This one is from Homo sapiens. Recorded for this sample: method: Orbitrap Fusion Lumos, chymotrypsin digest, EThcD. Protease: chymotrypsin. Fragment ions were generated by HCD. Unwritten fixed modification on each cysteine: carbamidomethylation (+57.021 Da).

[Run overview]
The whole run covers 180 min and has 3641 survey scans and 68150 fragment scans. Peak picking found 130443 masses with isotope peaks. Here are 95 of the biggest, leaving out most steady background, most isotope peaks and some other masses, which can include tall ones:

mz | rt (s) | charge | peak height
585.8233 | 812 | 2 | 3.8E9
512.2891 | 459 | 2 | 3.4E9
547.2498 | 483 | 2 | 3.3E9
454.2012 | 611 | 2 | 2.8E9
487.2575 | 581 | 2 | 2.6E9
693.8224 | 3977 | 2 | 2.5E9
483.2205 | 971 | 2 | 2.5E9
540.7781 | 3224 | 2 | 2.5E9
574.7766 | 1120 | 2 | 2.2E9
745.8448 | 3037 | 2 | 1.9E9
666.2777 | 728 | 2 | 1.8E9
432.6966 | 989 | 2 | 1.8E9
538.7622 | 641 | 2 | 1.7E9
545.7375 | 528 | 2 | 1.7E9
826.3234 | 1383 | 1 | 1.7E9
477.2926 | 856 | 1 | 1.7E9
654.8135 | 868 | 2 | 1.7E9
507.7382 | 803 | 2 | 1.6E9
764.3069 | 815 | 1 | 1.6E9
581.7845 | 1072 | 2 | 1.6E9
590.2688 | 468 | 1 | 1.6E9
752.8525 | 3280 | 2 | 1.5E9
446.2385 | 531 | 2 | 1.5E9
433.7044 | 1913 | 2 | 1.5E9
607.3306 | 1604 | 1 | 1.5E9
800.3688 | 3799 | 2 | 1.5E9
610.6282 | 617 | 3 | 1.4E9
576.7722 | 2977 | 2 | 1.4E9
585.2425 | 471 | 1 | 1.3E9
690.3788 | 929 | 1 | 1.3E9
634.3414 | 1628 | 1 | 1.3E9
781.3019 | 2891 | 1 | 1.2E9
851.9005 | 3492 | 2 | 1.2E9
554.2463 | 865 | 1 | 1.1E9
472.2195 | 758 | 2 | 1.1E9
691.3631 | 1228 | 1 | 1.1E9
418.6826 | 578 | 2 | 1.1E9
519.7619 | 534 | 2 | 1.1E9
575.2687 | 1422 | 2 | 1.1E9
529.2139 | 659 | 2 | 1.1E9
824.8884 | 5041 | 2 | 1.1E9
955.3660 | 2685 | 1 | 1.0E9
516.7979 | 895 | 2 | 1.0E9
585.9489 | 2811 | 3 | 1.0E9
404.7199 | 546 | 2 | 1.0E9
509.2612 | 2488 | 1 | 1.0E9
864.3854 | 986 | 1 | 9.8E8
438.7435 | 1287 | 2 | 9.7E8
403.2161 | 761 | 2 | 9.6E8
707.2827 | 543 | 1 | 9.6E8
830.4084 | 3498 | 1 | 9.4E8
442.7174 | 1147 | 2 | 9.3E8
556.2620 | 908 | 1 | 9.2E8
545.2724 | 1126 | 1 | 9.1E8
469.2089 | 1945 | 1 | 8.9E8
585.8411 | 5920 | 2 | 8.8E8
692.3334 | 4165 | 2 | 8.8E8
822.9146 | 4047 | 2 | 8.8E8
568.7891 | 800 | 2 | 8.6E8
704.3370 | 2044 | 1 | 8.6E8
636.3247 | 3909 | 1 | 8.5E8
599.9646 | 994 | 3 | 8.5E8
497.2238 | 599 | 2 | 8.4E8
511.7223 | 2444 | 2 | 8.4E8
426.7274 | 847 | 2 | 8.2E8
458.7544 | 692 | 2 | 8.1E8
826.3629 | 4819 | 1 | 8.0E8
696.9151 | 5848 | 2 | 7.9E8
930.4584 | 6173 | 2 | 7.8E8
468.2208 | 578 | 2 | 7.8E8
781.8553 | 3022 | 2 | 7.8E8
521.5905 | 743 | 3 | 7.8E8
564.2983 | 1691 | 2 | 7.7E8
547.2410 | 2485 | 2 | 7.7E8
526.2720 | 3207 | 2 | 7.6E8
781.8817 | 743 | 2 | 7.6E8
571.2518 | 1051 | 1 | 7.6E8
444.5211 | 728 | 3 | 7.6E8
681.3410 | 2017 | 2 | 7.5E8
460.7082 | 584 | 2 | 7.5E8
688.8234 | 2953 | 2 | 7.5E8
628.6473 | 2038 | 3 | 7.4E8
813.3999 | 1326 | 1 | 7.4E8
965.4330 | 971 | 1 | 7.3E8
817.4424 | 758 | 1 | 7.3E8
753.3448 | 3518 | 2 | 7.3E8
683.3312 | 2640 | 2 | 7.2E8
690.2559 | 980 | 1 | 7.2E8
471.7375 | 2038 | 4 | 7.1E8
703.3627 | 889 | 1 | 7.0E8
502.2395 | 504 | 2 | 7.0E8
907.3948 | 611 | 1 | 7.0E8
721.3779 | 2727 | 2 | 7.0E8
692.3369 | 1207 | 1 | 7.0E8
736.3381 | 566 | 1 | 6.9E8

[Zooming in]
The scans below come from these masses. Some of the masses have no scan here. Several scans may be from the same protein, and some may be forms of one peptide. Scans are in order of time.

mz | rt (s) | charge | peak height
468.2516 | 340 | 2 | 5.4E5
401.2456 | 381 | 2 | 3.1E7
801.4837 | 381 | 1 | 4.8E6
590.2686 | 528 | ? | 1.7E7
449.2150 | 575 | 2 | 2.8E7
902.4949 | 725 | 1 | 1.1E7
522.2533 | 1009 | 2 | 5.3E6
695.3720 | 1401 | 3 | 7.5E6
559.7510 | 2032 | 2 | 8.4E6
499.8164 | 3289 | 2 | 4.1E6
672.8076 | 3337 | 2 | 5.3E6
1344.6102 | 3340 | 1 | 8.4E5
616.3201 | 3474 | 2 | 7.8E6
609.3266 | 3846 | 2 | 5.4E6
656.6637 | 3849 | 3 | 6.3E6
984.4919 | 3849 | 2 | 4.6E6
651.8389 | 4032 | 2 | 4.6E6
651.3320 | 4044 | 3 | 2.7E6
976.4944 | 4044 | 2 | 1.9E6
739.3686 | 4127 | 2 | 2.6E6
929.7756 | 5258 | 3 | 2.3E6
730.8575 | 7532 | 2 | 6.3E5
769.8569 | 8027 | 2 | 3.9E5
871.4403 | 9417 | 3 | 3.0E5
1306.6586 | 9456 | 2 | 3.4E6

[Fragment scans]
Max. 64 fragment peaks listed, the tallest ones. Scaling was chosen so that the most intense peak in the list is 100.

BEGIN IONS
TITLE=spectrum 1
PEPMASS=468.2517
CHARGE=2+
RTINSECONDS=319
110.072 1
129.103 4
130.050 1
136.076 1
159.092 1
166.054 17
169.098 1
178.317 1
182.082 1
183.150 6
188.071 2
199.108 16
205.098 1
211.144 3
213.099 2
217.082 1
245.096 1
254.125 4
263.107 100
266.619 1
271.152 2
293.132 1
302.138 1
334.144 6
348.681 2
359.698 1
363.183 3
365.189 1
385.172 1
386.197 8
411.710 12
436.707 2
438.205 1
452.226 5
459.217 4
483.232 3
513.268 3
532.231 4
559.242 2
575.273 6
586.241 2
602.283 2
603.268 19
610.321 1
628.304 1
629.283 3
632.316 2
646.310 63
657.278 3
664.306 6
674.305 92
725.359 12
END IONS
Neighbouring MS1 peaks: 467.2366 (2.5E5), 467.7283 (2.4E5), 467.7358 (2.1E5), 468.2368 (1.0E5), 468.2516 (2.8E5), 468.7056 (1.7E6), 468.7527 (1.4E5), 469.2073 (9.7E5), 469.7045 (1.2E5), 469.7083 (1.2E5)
Marked peaks: imm(H) (110.07), a2 (183.15), b2 (211.14), y2 (213.10), y7++ (363.18), y8++ (411.71), y4-H2O (452.23), y6 (628.30), y7 (725.36)
Proposed peptide: LPPASEKHG
Match confidence: 0.70
Close rivals: none
Protein: Betaine--homocysteine S-methyltransferase 1 (BHMT, Q93088) (or a close relative), if the peptide is right

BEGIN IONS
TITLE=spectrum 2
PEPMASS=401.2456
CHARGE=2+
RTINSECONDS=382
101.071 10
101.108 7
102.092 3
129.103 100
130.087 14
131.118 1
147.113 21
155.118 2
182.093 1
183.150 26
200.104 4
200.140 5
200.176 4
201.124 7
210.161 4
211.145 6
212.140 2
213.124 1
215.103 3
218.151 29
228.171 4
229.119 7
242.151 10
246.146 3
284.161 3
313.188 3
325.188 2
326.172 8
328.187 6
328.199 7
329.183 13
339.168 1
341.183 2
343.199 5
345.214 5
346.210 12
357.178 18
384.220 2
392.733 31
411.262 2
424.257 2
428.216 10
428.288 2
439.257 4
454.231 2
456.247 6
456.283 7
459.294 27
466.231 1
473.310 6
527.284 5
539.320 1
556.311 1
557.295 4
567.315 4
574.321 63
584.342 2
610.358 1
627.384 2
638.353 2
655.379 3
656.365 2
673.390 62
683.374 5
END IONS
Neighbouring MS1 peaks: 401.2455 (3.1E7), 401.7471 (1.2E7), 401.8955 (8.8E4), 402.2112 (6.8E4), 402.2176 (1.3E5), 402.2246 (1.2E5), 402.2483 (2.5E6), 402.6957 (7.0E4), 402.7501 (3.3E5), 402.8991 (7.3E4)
Marked peaks: imm(Q) (101.07), a1 (101.11), y1-H2O (129.10), y1-NH3 (130.09), y1 (147.11), internal QA (200.10), y2-H2O (200.14), a2 (200.18), y2-NH3 (201.12), b2-H2O (210.16), b2-NH3 (211.15), internal VD (215.10), y2 (218.15), b2 (228.17), internal DL (229.12), internal LQ (242.15), b5-NH3++ (284.16), internal LQA (313.19), b3-H2O (325.19), b3-NH3 (326.17), internal VDL (328.19), y3-H2O (328.20), y3-NH3 (329.18), b3 (343.20), y3 (346.21), internal DLQ (357.18), parent-NH3++ (392.73), internal DLQA (428.22), a4 (428.29), b4-NH3 (439.26), internal VDLQ (456.25), b4 (456.28), y4 (459.29), y5-H2O (556.31), y5-NH3 (557.30), b5-NH3 (567.32), y5 (574.32), b5 (584.34), a6 (627.38), b6-NH3 (638.35), b6 (655.38), y6-NH3 (656.37), y6 (673.39)
Proposed peptide: KVDLQAK
Match confidence: 0.90
Close rivals: none

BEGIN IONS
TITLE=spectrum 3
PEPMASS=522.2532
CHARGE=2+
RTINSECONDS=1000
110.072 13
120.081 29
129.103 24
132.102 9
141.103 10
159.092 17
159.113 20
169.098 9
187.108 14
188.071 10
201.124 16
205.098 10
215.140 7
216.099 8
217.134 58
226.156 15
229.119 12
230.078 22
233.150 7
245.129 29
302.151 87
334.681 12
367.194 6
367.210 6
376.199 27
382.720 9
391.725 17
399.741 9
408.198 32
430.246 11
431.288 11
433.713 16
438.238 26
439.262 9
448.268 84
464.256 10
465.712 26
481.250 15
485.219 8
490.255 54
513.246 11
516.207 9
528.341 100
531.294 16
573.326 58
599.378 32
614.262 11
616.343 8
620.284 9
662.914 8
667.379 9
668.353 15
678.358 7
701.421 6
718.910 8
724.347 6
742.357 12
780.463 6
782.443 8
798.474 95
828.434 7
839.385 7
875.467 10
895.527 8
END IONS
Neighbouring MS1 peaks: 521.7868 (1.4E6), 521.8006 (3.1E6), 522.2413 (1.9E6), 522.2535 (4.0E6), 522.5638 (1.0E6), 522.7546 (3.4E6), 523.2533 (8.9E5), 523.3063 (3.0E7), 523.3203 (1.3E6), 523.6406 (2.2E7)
Marked peaks: imm(H) (110.07), imm(W) (159.09), a2 (201.12), y1 (205.10), b2 (229.12), y2 (302.15), y5++ (334.68), internal HTK (367.21), y6-CH4SO++ (376.20), y6++ (408.20), y3 (430.25), y7-CH4SO++ (433.71), y7++ (465.71), parent-CH4SO++ (490.26), parent-H2O++ (513.25), y4 (531.29), b5 (614.26), y5 (668.35), b6-CH4SO (678.36), b6-H2O (724.35), b6 (742.36)
Proposed peptide: LDM[+15.9949]HTKPW
Match confidence: 0.99
Close rivals: none
Protein: Betaine--homocysteine S-methyltransferase 1 (BHMT, Q93088) (or a close relative)

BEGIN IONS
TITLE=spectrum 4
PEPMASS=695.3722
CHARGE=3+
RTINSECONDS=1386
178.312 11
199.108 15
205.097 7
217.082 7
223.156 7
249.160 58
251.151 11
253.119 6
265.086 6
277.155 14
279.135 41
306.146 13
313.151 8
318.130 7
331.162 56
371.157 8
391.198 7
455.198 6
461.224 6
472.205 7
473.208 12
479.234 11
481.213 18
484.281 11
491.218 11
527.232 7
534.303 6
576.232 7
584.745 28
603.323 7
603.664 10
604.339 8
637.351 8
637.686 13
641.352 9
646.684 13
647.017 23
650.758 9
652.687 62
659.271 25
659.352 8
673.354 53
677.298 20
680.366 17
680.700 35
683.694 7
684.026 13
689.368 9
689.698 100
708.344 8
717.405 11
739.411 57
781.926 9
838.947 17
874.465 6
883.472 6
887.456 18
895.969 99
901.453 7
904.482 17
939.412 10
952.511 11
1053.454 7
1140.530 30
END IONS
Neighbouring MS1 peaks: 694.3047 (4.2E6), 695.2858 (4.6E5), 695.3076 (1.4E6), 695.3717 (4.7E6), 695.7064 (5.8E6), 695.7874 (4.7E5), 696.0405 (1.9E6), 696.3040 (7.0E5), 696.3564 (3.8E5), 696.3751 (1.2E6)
Marked peaks: a2 (249.16), b2 (277.16), b3 (391.20), y9++ (534.30), y15+++ (603.32), b11++ (673.35), parent-H2O+++ (689.37), parent-NH3+++ (689.70), y12-NH3++ (717.41), y6 (739.41), y13-NH3++ (781.93), y14-NH3++ (838.95), y15-NH3++ (895.97), y15++ (904.48), y16-NH3++ (952.51)
Proposed peptide: YINNEQVRTARPPLREQ
Match confidence: 0.80
Close rivals: none

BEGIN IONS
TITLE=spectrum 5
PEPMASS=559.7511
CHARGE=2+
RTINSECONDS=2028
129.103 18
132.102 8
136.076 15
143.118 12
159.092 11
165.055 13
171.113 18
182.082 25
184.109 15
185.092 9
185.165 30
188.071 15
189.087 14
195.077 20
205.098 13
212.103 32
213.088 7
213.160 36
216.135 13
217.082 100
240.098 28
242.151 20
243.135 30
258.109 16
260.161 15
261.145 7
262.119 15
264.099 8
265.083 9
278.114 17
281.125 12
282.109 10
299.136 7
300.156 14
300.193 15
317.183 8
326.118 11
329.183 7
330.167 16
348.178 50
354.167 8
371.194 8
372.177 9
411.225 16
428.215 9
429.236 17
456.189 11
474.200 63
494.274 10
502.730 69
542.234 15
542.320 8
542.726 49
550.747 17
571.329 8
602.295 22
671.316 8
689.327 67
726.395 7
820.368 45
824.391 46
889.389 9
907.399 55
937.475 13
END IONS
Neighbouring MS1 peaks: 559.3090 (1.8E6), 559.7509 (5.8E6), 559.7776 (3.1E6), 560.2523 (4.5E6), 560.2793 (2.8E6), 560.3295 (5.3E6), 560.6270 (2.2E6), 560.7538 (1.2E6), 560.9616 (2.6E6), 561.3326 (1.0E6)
Marked peaks: imm(W) (159.09), a2 (184.11), b2-NH3 (195.08), y1 (205.10), b2 (212.10), y2 (262.12), b3-H2O (281.13), b3-NH3 (282.11), b3 (299.14), internal SKPD (428.22), y4-H2O (456.19), y4 (474.20), y9++ (502.73), parent-H2O++ (550.75), y5 (602.30), y6-H2O (671.32), y6 (689.33), y7 (820.37), y8-H2O (889.39), y8 (907.40)
Proposed peptide: NPSMSKPDGW
Match confidence: 0.99
Close rivals: none
Protein: Betaine--homocysteine S-methyltransferase 1 (BHMT, Q93088)

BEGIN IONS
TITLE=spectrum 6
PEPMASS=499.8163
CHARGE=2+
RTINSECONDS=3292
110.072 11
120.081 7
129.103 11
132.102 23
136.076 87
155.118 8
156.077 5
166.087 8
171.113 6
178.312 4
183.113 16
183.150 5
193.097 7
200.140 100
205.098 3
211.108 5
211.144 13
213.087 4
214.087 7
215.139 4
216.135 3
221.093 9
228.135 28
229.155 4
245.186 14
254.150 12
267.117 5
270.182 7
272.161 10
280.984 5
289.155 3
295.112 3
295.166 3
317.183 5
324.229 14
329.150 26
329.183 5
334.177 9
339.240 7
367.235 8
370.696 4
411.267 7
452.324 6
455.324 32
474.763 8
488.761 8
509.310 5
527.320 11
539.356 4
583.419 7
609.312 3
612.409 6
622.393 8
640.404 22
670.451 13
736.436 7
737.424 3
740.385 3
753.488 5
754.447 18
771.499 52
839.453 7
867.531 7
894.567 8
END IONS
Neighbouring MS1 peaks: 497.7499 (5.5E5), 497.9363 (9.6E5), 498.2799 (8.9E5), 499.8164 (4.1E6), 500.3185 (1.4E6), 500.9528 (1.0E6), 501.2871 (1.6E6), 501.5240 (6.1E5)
Marked peaks: y1 (132.10), internal PI-CO (183.15), a2 (200.14), b2-NH3 (211.11), internal PI (211.14), internal LT (215.14), internal SK (216.14), b2 (228.14), y2 (245.19), internal TSK (317.18), internal PII (324.23), b3 (329.18), internal KPI (339.24), internal KPII (452.32), y4 (455.32), y5 (583.42), y6 (670.45), b7-H2O (736.44), b7-NH3 (737.42), y7-H2O (753.49), b7 (754.45), y7 (771.50), b8 (867.53)
Proposed peptide: NLTSKPIIL
Match confidence: 0.99
Close rivals: none
Protein: Corticosteroid-binding globulin (SERPINA6, P08185)

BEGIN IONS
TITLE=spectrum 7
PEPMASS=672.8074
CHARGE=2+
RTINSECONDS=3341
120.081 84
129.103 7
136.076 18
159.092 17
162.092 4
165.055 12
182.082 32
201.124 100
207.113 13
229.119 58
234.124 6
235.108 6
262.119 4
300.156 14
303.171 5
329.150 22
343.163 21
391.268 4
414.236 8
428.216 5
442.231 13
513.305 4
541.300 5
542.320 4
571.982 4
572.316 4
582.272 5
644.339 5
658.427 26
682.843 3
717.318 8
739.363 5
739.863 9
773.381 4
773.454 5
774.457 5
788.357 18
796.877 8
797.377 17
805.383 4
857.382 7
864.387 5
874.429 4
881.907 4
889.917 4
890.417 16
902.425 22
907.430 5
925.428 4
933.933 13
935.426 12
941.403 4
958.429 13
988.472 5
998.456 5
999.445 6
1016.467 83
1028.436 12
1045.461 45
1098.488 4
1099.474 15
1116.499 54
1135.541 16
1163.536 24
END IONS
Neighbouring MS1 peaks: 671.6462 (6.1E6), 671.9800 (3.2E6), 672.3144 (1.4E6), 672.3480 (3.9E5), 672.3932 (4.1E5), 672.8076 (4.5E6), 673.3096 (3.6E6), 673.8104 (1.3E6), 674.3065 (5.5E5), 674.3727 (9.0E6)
Marked peaks: imm(F) (120.08), imm(Y) (136.08), y1 (182.08), a2 (201.12), b2 (229.12), internal NF-CO (234.12), internal NF (262.12), b3 (300.16), y2 (329.15), b10++ (582.27), b6 (644.34), b7 (773.38), y6 (857.38), a8 (874.43), b8 (902.43), y7-NH3 (941.40), y7 (958.43), a9 (988.47), b9-H2O (998.46), b9-NH3 (999.45), b9 (1016.47), y8-NH3 (1028.44), y8 (1045.46), y9-H2O (1098.49), y9-NH3 (1099.47), y9 (1116.50), a10 (1135.54), b10 (1163.54)
Proposed peptide: DLASTREENFY
Match confidence: 0.99
Close rivals: none
Protein: Corticosteroid-binding globulin (SERPINA6, P08185)

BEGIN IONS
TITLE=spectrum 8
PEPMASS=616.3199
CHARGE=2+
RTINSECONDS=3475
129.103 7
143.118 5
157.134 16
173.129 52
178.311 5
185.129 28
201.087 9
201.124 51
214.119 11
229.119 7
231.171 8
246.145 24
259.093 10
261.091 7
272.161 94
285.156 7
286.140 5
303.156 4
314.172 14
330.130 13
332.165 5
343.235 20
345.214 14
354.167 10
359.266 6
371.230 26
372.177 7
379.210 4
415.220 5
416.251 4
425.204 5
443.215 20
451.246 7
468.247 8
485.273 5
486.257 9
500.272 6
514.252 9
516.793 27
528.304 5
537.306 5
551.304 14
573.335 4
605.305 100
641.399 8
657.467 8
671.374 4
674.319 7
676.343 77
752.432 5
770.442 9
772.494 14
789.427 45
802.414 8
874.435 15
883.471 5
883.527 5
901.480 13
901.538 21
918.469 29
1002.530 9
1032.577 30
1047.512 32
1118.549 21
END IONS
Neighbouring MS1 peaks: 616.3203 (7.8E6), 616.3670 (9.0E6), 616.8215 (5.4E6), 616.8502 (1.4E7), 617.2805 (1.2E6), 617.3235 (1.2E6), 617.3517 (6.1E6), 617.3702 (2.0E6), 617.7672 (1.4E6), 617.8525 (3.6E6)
Marked peaks: a2 (157.13), b2 (185.13), y5++ (303.16), b3 (314.17), internal AEE (330.13), internal EEL-H2O (354.17), internal EEL (372.18), y3 (379.21), a4 (415.22), b4-H2O (425.20), b4 (443.22), y5 (605.31), y6 (676.34), y7 (789.43), y8 (918.47), y9 (1047.51), y10 (1118.55)
Proposed peptide: IAEELAPERGF
Match confidence: 0.99
Close rivals: none
Protein: Betaine--homocysteine S-methyltransferase 1 (BHMT, Q93088) (or a close relative)

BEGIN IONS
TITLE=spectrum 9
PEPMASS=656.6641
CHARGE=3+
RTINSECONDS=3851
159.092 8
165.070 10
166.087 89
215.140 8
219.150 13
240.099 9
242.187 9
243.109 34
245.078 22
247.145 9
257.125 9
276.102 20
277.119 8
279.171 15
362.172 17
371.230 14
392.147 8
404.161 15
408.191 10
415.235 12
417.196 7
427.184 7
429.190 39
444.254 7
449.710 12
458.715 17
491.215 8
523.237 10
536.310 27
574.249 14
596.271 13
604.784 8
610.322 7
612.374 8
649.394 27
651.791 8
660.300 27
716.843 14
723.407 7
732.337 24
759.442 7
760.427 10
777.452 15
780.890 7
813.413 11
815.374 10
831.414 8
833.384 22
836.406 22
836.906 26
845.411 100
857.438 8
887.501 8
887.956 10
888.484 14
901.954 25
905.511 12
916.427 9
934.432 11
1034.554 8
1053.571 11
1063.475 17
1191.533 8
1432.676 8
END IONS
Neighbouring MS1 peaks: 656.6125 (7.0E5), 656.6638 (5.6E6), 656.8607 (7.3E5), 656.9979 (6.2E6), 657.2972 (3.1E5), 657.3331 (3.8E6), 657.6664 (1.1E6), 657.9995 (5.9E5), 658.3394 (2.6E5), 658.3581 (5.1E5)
Marked peaks: y1 (166.09), internal LK (242.19), internal QQ (257.13), b2 (276.10), y2 (279.17), internal LKE (371.23), b3 (404.16), b7-H2O++ (408.19), b7++ (417.20), y7-H2O++ (444.25), b8-H2O++ (458.72), b9-H2O++ (523.24), y4 (536.31), b10++ (596.27), y10-NH3++ (610.32), y5 (649.39), b11-NH3++ (651.79), b11++ (660.30), b12++ (716.84), b6 (732.34), y6-H2O (759.44), y6-NH3 (760.43), y6 (777.45), b13++ (780.89), b7-H2O (815.37), b7 (833.38), b14-H2O++ (836.41), b14-NH3++ (836.91), b14++ (845.41), y7-H2O (887.50), y7-NH3 (888.48), b15++ (901.95), y7 (905.51), b8-H2O (916.43), b8 (934.43), y8 (1034.55), b9 (1063.48), b10 (1191.53), b12 (1432.68)
Proposed peptide: M[+15.9949]QQKEATTEQQLKELF
Match confidence: 0.99
Close rivals: none
Protein: Betaine--homocysteine S-methyltransferase 1 (BHMT, Q93088)

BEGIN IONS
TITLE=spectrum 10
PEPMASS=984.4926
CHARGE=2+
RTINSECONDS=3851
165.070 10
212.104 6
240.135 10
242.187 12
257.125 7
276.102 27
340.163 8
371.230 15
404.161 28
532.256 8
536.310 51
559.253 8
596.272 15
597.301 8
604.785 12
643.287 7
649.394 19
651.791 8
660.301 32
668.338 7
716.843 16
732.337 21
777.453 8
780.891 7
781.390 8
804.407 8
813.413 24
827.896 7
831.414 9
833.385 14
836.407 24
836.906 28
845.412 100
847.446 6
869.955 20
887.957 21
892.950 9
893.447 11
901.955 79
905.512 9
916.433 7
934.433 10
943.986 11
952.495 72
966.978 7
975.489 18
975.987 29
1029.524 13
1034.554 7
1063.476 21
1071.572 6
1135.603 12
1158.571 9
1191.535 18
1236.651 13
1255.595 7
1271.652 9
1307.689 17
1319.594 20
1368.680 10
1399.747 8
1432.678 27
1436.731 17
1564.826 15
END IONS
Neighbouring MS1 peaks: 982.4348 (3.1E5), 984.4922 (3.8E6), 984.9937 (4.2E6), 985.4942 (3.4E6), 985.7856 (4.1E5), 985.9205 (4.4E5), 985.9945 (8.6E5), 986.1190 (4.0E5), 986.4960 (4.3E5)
Same neutral mass as scan 9, in a different charge state and at about the same time. The peaks in common include scan 9's b13++, b14++, b15++, y4, y5, y6, y7 and y8.
Marked peaks: b2-CH4SO (212.10), internal LK (242.19), internal QQ (257.13), b2 (276.10), b3-CH4SO (340.16), internal LKE (371.23), b3 (404.16), b4 (532.26), y4 (536.31), b10++ (596.27), b5-CH4SO (597.30), b5-H2O (643.29), y5 (649.39), b11-NH3++ (651.79), b11++ (660.30), b6-CH4SO (668.34), b12++ (716.84), b6 (732.34), y6 (777.45), b13++ (780.89), b13++ iso1 (781.39), b7 (833.39), b14-H2O++ (836.41), b14-NH3++ (836.91), b14++ (845.41), b15-H2O++ (892.95), b15-NH3++ (893.45), b15++ (901.96), y7 (905.51), b8 (934.43), parent-CH4SO++ (952.50), parent-H2O++ (975.49), parent-NH3++ (975.99), y8 (1034.55), b9 (1063.48), y9 (1135.60), b10 (1191.54), y10 (1236.65), b11-CH4SO (1255.60), y11 (1307.69), b11 (1319.59), b12-CH4SO (1368.68), b12 (1432.68), y12 (1436.73), y13 (1564.83)
Proposed peptide: M[+15.9949]QQKEATTEQQLKELF
Match confidence: 0.99
Close rivals: none
Protein: Betaine--homocysteine S-methyltransferase 1 (BHMT, Q93088)

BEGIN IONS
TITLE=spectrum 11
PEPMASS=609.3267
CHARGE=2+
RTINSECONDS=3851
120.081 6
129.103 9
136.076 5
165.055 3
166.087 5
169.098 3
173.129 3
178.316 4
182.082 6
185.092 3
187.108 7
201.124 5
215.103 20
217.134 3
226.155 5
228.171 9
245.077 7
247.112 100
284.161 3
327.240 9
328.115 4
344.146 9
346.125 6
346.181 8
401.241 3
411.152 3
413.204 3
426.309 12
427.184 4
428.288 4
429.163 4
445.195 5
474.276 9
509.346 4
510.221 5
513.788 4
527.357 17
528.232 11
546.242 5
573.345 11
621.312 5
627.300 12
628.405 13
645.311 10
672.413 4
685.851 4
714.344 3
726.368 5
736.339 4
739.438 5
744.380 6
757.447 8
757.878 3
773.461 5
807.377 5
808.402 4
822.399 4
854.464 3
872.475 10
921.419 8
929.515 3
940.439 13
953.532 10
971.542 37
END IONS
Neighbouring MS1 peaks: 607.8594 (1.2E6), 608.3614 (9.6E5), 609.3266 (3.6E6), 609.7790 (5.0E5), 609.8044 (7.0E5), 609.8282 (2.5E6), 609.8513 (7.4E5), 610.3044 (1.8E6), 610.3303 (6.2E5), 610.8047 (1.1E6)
Marked peaks: internal TV-CO (173.13), a2 (187.11), internal TV (201.12), b2 (215.10), internal VK (228.17), internal DE (245.08), y2 (247.11), internal VVK (327.24), internal DET-H2O (328.12), b3 (344.15), internal DET (346.13), y3 (346.18), internal TTVV (401.24), internal VVKV (426.31), b4-H2O (427.18), internal TVVK (428.29), b4 (445.20), y4 (474.28), b5-H2O (528.23), b5 (546.24), y5 (573.35), b6-H2O (627.30), b6 (645.31), y6 (672.41), b7-H2O (726.37), b7 (744.38), y7 (773.46), b8-H2O (854.46), b8 (872.48), b9-H2O (953.53), b9 (971.54)
Proposed peptide: VDETTVVKVPM
Match confidence: 0.99
Close rivals: none
Protein: Corticosteroid-binding globulin (SERPINA6, P08185)

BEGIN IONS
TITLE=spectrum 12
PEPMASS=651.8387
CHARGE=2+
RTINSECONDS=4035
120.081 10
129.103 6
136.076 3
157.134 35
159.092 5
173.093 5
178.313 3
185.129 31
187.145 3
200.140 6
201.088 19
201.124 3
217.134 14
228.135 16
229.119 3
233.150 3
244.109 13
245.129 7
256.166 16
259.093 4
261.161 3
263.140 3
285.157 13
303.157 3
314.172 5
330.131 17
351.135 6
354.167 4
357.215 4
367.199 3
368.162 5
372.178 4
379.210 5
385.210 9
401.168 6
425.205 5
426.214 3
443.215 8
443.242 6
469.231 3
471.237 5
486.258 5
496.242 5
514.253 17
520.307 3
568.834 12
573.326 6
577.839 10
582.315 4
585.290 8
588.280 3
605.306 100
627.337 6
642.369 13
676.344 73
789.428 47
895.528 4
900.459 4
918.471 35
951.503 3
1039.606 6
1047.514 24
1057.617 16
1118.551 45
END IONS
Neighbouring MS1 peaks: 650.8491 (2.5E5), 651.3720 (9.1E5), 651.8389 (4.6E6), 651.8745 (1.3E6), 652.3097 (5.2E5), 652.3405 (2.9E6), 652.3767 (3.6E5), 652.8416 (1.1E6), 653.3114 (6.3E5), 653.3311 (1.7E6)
Relative to scan 8, the neutral mass is about 71.04 Da heavier. Shared peaks include scan 8's y3, y5, y6, y7, y8, y9 and y10. Shifted by that mass: scan 8's b2 to 256.17 (b3 here), b3 to 385.21 (b4 here), b4 to 514.25 (b5 here).
Marked peaks: imm(F) (120.08), a2 (157.13), internal AE-CO (173.09), b2 (185.13), internal AE (201.09), b3 (256.17), internal EE (259.09), internal IAE (314.17), internal AEE (330.13), internal EEL-H2O (354.17), a4 (357.22), b4-H2O (367.20), internal EEL (372.18), y3 (379.21), b4 (385.21), internal IAEE (443.22), a5 (486.26), b5-H2O (496.24), b5 (514.25), y5-NH3 (588.28), y5 (605.31), b6 (627.34), y6 (676.34), y7 (789.43), y8-H2O (900.46), y8 (918.47), y9 (1047.51), y10 (1118.55)
Proposed peptide: AIAEELAPERGF
Match confidence: 0.99
Close rivals: none
Protein: Betaine--homocysteine S-methyltransferase 1 (BHMT, Q93088) (or a close relative)

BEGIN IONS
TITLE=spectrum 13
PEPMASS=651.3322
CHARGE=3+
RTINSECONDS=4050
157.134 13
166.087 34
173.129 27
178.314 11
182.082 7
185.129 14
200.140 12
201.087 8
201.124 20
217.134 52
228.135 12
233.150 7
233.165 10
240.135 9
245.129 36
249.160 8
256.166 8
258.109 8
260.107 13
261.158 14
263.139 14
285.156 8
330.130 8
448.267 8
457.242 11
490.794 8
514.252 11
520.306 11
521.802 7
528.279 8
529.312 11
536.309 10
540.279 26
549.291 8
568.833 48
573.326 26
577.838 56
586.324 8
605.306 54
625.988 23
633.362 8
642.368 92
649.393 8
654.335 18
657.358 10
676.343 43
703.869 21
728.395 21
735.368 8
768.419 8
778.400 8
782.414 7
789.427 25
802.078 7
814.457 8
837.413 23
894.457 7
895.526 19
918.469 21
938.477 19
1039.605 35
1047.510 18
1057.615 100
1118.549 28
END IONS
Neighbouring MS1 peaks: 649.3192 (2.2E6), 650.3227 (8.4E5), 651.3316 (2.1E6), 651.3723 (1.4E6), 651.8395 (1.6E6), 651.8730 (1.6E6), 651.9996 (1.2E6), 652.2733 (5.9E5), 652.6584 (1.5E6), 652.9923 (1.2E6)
Relative to scan 9, this peptide measures about 16.00 Da lighter. Shared peaks include that scan's y1, y4 and y5. Moved by the same mass, divided by the ion's charge: that scan's b2 to 260.11, b14++ to 837.41.
Marked peaks: y1 (166.09), b2 (260.11), y2-H2O (261.16), y4 (536.31), y5 (649.39), b14++ (837.41)
Proposed peptide: MQQKEATTEQQLKELF
Match confidence: 0.90
Close rivals: none
Protein: Betaine--homocysteine S-methyltransferase 1 (BHMT, Q93088)

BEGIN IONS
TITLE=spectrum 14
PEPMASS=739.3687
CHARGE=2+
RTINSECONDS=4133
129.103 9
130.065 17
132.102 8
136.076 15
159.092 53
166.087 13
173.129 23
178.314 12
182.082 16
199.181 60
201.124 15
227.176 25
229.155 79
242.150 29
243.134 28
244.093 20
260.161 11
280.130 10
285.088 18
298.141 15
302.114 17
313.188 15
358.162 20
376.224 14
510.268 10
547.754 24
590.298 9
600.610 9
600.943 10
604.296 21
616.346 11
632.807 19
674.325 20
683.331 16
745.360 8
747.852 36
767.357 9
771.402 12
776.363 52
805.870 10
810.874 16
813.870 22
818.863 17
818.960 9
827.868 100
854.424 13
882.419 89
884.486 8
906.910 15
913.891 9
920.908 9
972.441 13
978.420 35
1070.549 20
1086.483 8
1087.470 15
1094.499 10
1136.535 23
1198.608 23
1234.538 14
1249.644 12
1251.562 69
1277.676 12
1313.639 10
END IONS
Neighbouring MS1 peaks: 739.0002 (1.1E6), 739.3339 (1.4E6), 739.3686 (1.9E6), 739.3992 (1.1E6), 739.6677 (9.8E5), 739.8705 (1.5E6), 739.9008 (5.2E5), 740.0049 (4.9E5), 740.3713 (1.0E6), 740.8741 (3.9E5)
Marked peaks: y1 (166.09), a2 (199.18), b2 (227.18), y2 (280.13), b7 (771.40), b8 (884.49), b10 (1070.55), y10 (1136.54), b11 (1198.61), y11-NH3 (1234.54), y11 (1251.56)
Proposed peptide: LLDGSERLGEQNF
Match confidence: 0.99
Close rivals: none
Protein: Collagen alpha-2(VI) chain (COL6A2, P12110)

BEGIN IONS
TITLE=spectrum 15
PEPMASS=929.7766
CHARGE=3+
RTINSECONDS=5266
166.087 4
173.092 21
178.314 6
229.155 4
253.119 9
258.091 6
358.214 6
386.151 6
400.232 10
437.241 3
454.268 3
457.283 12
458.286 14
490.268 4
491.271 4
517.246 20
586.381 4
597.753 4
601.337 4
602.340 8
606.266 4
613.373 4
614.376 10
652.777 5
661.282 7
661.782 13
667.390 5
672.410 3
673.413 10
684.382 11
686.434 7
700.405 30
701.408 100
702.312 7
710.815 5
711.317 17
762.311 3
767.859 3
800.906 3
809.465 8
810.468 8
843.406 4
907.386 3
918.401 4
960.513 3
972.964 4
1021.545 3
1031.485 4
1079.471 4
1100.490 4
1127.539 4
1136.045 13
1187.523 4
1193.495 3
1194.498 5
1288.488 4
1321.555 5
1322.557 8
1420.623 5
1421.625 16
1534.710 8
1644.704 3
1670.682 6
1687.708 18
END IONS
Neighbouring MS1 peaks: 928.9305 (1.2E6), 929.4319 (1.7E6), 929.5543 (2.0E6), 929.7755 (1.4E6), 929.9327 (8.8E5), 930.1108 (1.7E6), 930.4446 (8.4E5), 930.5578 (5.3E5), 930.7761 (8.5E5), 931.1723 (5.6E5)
Marked peaks: b3-H2O (386.15), y4 (517.25), b7 (762.31), b15++ (800.91), y7 (843.41), b9 (918.40), b18++ (972.96), b10 (1031.49), y9 (1100.49), b21-NH3++ (1127.54), b21++ (1136.05), y10 (1187.52)
Proposed peptide: KDCGSVDGVIKEVNVSPCPTQPCQL
Match confidence: 0.90
Close rivals: none
Protein: NPC intracellular cholesterol transporter 2 (NPC2, P61916)

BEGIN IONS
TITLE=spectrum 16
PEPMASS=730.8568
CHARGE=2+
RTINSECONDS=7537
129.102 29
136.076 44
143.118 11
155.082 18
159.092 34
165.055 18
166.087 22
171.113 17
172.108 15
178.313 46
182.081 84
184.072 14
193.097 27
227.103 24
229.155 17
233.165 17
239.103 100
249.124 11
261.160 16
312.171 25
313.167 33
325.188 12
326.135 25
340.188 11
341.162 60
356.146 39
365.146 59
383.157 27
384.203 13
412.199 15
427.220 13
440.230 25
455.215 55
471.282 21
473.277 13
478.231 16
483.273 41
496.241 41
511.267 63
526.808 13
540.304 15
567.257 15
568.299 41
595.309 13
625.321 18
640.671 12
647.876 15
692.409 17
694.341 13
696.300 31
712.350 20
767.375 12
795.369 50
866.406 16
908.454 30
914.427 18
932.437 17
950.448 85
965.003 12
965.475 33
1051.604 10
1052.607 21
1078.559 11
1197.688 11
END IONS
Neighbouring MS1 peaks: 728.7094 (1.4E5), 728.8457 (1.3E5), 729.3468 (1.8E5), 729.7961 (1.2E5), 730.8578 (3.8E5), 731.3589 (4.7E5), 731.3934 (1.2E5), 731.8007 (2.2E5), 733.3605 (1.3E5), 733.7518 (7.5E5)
Marked peaks: imm(Y) (136.08), a2 (143.12), internal PG (155.08), imm(W) (159.09), b2 (171.11), y1 (182.08), internal PE (227.10), y2 (239.10), b4 (325.19), y3 (326.14), internal PGW (341.16), internal PEE (356.15), y4-H2O (365.15), y4 (383.16), internal APGW (412.20), internal PEEV (455.22), y5-H2O (478.23), a5 (483.27), y5 (496.24), b5 (511.27), internal PGWPE (567.26), internal PEEVL (568.30), y6 (595.31), internal PEEVLG (625.32), internal PGWPEE (696.30), b8 (866.41), y9-H2O (932.44), y9 (950.45), b9 (965.48), b10 (1078.56)
Proposed peptide: VAPGWPEEVLGSGY
Match confidence: 0.99
Close rivals: none
Protein: Protein FAM151A (FAM151A, Q8WW52)

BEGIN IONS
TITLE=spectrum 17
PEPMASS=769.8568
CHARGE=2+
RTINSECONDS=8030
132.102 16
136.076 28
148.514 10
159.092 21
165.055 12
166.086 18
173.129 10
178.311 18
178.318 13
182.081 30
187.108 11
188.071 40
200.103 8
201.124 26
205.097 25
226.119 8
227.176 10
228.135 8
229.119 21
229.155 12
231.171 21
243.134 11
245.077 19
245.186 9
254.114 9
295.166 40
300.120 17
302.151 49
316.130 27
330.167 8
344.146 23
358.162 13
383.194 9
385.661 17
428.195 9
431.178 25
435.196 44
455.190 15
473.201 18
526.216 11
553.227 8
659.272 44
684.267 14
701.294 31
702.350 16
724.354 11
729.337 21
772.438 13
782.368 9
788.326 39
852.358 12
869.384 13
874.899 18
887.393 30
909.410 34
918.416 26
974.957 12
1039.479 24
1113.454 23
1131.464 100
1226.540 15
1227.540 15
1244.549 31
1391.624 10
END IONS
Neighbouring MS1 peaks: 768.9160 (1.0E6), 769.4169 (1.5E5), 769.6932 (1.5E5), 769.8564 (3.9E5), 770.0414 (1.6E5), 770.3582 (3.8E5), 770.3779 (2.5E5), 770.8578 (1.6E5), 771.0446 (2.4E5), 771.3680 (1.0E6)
Marked peaks: imm(Y) (136.08), y1 (182.08), b2 (200.10), b3-NH3 (254.11), y2 (295.17), internal SDP (300.12), internal PMS (316.13), internal VED (344.15), internal EDL (358.16), internal SVED (431.18), b5-H2O (455.19), b5 (473.20), b6-NH3 (553.23), internal PMSVED (659.27), b7-NH3 (684.27), b7 (701.29), b8 (788.33), b9-H2O (869.38), b9 (887.39), b11-H2O (1113.45), b11 (1131.46), b12-H2O (1226.54), b12-H2O iso1 (1227.54), b12 (1244.55)
Proposed peptide: QAASDPMSVEDLLY
Match confidence: 0.99
Close rivals: none
Protein: Protein FAM151A (FAM151A, Q8WW52)

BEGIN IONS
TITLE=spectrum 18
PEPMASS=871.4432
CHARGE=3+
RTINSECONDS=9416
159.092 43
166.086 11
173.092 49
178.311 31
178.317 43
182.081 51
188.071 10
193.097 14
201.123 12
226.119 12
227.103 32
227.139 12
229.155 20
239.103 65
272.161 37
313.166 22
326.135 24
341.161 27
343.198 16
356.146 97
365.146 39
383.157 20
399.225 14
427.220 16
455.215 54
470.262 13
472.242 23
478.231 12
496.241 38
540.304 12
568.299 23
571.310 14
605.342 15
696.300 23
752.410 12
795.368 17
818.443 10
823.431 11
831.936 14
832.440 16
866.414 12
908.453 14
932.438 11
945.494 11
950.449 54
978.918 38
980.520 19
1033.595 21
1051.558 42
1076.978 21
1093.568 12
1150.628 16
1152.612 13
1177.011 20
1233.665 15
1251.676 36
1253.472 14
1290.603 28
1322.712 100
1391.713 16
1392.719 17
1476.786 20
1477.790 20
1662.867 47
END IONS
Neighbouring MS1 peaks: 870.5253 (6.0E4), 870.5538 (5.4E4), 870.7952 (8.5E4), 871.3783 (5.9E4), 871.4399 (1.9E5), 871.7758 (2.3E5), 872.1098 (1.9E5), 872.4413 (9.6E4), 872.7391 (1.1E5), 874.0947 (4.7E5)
Against scan 16, the neutral mass is about 1151.61 Da heavier. The peaks in common include scan 16's y1, y2, y3, y4, y5 and y9. Moved by the same mass: that scan's b2 to 1322.71 (b13 here), b4 to 1476.79 (b15 here), b5 to 1662.87 (b16 here).
Marked peaks: imm(W) (159.09), b2 (173.09), y1 (182.08), internal VT (201.12), internal APG (226.12), internal PE (227.10), y2 (239.10), b3 (272.16), y3 (326.14), internal PGW (341.16), b4 (343.20), internal PEE (356.15), y4-H2O (365.15), y4 (383.16), internal VAEV (399.23), internal PEEV (455.22), b5 (472.24), y5-H2O (478.23), y5 (496.24), internal PEEVL (568.30), b6 (571.31), internal PHVTVA (605.34), internal PGWPEE (696.30), b16++ (831.94), b16++ iso1 (832.44), y9-H2O (932.44), y9 (950.45), b10 (1051.56), b11 (1152.61), b12-H2O (1233.67), b12 (1251.68), y12 (1290.60), b13 (1322.71), b15 (1476.79), b15 iso1 (1477.79), b16 (1662.87)
Proposed peptide: TAVAEVFPHVTVAPGWPEEVLGSGY
Match confidence: 0.99
Close rivals: none
Protein: Protein FAM151A (FAM151A, Q8WW52)

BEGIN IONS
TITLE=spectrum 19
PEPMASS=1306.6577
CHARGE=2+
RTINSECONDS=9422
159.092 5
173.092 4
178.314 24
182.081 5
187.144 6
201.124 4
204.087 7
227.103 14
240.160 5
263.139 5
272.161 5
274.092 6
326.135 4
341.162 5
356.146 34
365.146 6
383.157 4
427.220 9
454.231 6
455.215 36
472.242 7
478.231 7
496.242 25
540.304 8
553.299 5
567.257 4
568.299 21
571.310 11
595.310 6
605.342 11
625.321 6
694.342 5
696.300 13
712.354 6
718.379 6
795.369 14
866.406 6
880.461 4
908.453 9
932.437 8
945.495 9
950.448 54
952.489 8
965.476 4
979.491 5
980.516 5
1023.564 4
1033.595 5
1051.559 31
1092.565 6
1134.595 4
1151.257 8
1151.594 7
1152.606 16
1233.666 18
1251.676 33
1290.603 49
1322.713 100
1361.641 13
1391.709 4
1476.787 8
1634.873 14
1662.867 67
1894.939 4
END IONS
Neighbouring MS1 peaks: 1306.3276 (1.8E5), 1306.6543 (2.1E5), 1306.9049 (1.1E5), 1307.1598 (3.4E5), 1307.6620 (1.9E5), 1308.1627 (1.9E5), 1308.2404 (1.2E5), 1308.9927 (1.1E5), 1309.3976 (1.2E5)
The same neutral mass as scan 18, at another charge and at about the same time. Shared peaks include scan 18's b15, b16, y1, y3, y4, y5, y9 and y12.
Marked peaks: imm(W) (159.09), b2 (173.09), y1 (182.08), internal VT (201.12), internal PE (227.10), b3 (272.16), y3 (326.14), internal PGW (341.16), internal PEE (356.15), y4-H2O (365.15), y4 (383.16), b5-H2O (454.23), internal PEEV (455.22), b5 (472.24), y5-H2O (478.23), y5 (496.24), b6-H2O (553.30), internal PGWPE (567.26), internal PEEVL (568.30), b6 (571.31), y6 (595.31), internal PHVTVA (605.34), internal PEEVLG (625.32), internal PGWPEE (696.30), b7 (718.38), b17++ (880.46), y9-H2O (932.44), y9 (950.45), b9 (952.49), a10 (1023.56), b10 (1051.56), b11-H2O (1134.60), b11 (1152.61), b12-H2O (1233.67), b12 (1251.68), y12 (1290.60), b13 (1322.71), y13 (1361.64), b15 (1476.79), a16 (1634.87), b16 (1662.87), y18 (1894.94)
Proposed peptide: TAVAEVFPHVTVAPGWPEEVLGSGY
Match confidence: 0.99
Close rivals: none
Protein: Protein FAM151A (FAM151A, Q8WW52)

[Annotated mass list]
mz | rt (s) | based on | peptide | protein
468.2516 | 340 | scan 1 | LPPASEKHG (uncertain) | BHMT (or a close relative), if the peptide is right
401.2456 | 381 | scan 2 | KVDLQAK | -
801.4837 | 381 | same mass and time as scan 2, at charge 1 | KVDLQAK | -
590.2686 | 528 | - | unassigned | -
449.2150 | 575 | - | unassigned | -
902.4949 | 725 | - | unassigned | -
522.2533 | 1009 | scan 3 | LDM[+15.9949]HTKPW | BHMT (or a close relative)
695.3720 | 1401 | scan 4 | YINNEQVRTARPPLREQ (uncertain) | -
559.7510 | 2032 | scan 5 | NPSMSKPDGW | BHMT
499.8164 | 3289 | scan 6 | NLTSKPIIL | SERPINA6
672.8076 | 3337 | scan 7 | DLASTREENFY | SERPINA6
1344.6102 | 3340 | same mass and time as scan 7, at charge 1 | DLASTREENFY | SERPINA6
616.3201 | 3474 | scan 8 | IAEELAPERGF | BHMT (or a close relative)
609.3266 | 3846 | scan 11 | VDETTVVKVPM | SERPINA6
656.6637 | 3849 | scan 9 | M[+15.9949]QQKEATTEQQLKELF | BHMT
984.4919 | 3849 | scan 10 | M[+15.9949]QQKEATTEQQLKELF | BHMT
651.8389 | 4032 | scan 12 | AIAEELAPERGF | BHMT (or a close relative)
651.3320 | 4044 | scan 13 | MQQKEATTEQQLKELF | BHMT
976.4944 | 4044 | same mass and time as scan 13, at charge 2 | MQQKEATTEQQLKELF | BHMT
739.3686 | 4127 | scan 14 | LLDGSERLGEQNF | COL6A2
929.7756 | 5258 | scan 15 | KDCGSVDGVIKEVNVSPCPTQPCQL | NPC2
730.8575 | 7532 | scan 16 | VAPGWPEEVLGSGY | FAM151A
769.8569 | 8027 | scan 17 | QAASDPMSVEDLLY | FAM151A
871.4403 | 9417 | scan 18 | TAVAEVFPHVTVAPGWPEEVLGSGY | FAM151A
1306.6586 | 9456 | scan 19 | TAVAEVFPHVTVAPGWPEEVLGSGY | FAM151A

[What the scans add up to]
- Scans 3, 5, 8, 9, 10, 12 and 13: 5 peptides of Betaine--homocysteine S-methyltransferase 1 (BHMT, Q93088). These scans cover residues 309-320, 335-342, 364-373 and 383-398 of its 406 residues. 3 of the peptides could also come from a close relative. Scan 1 may belong here too.
- Scans 6, 7 and 11: 3 peptides of Corticosteroid-binding globulin (SERPINA6, P08185). These scans cover residues 212-233 and 369-377 of its 405 residues.
- Scans 16, 17, 18 and 19: 3 peptides of Protein FAM151A (FAM151A, Q8WW52). These scans cover residues 274-287 and 465-489 of its 585 residues.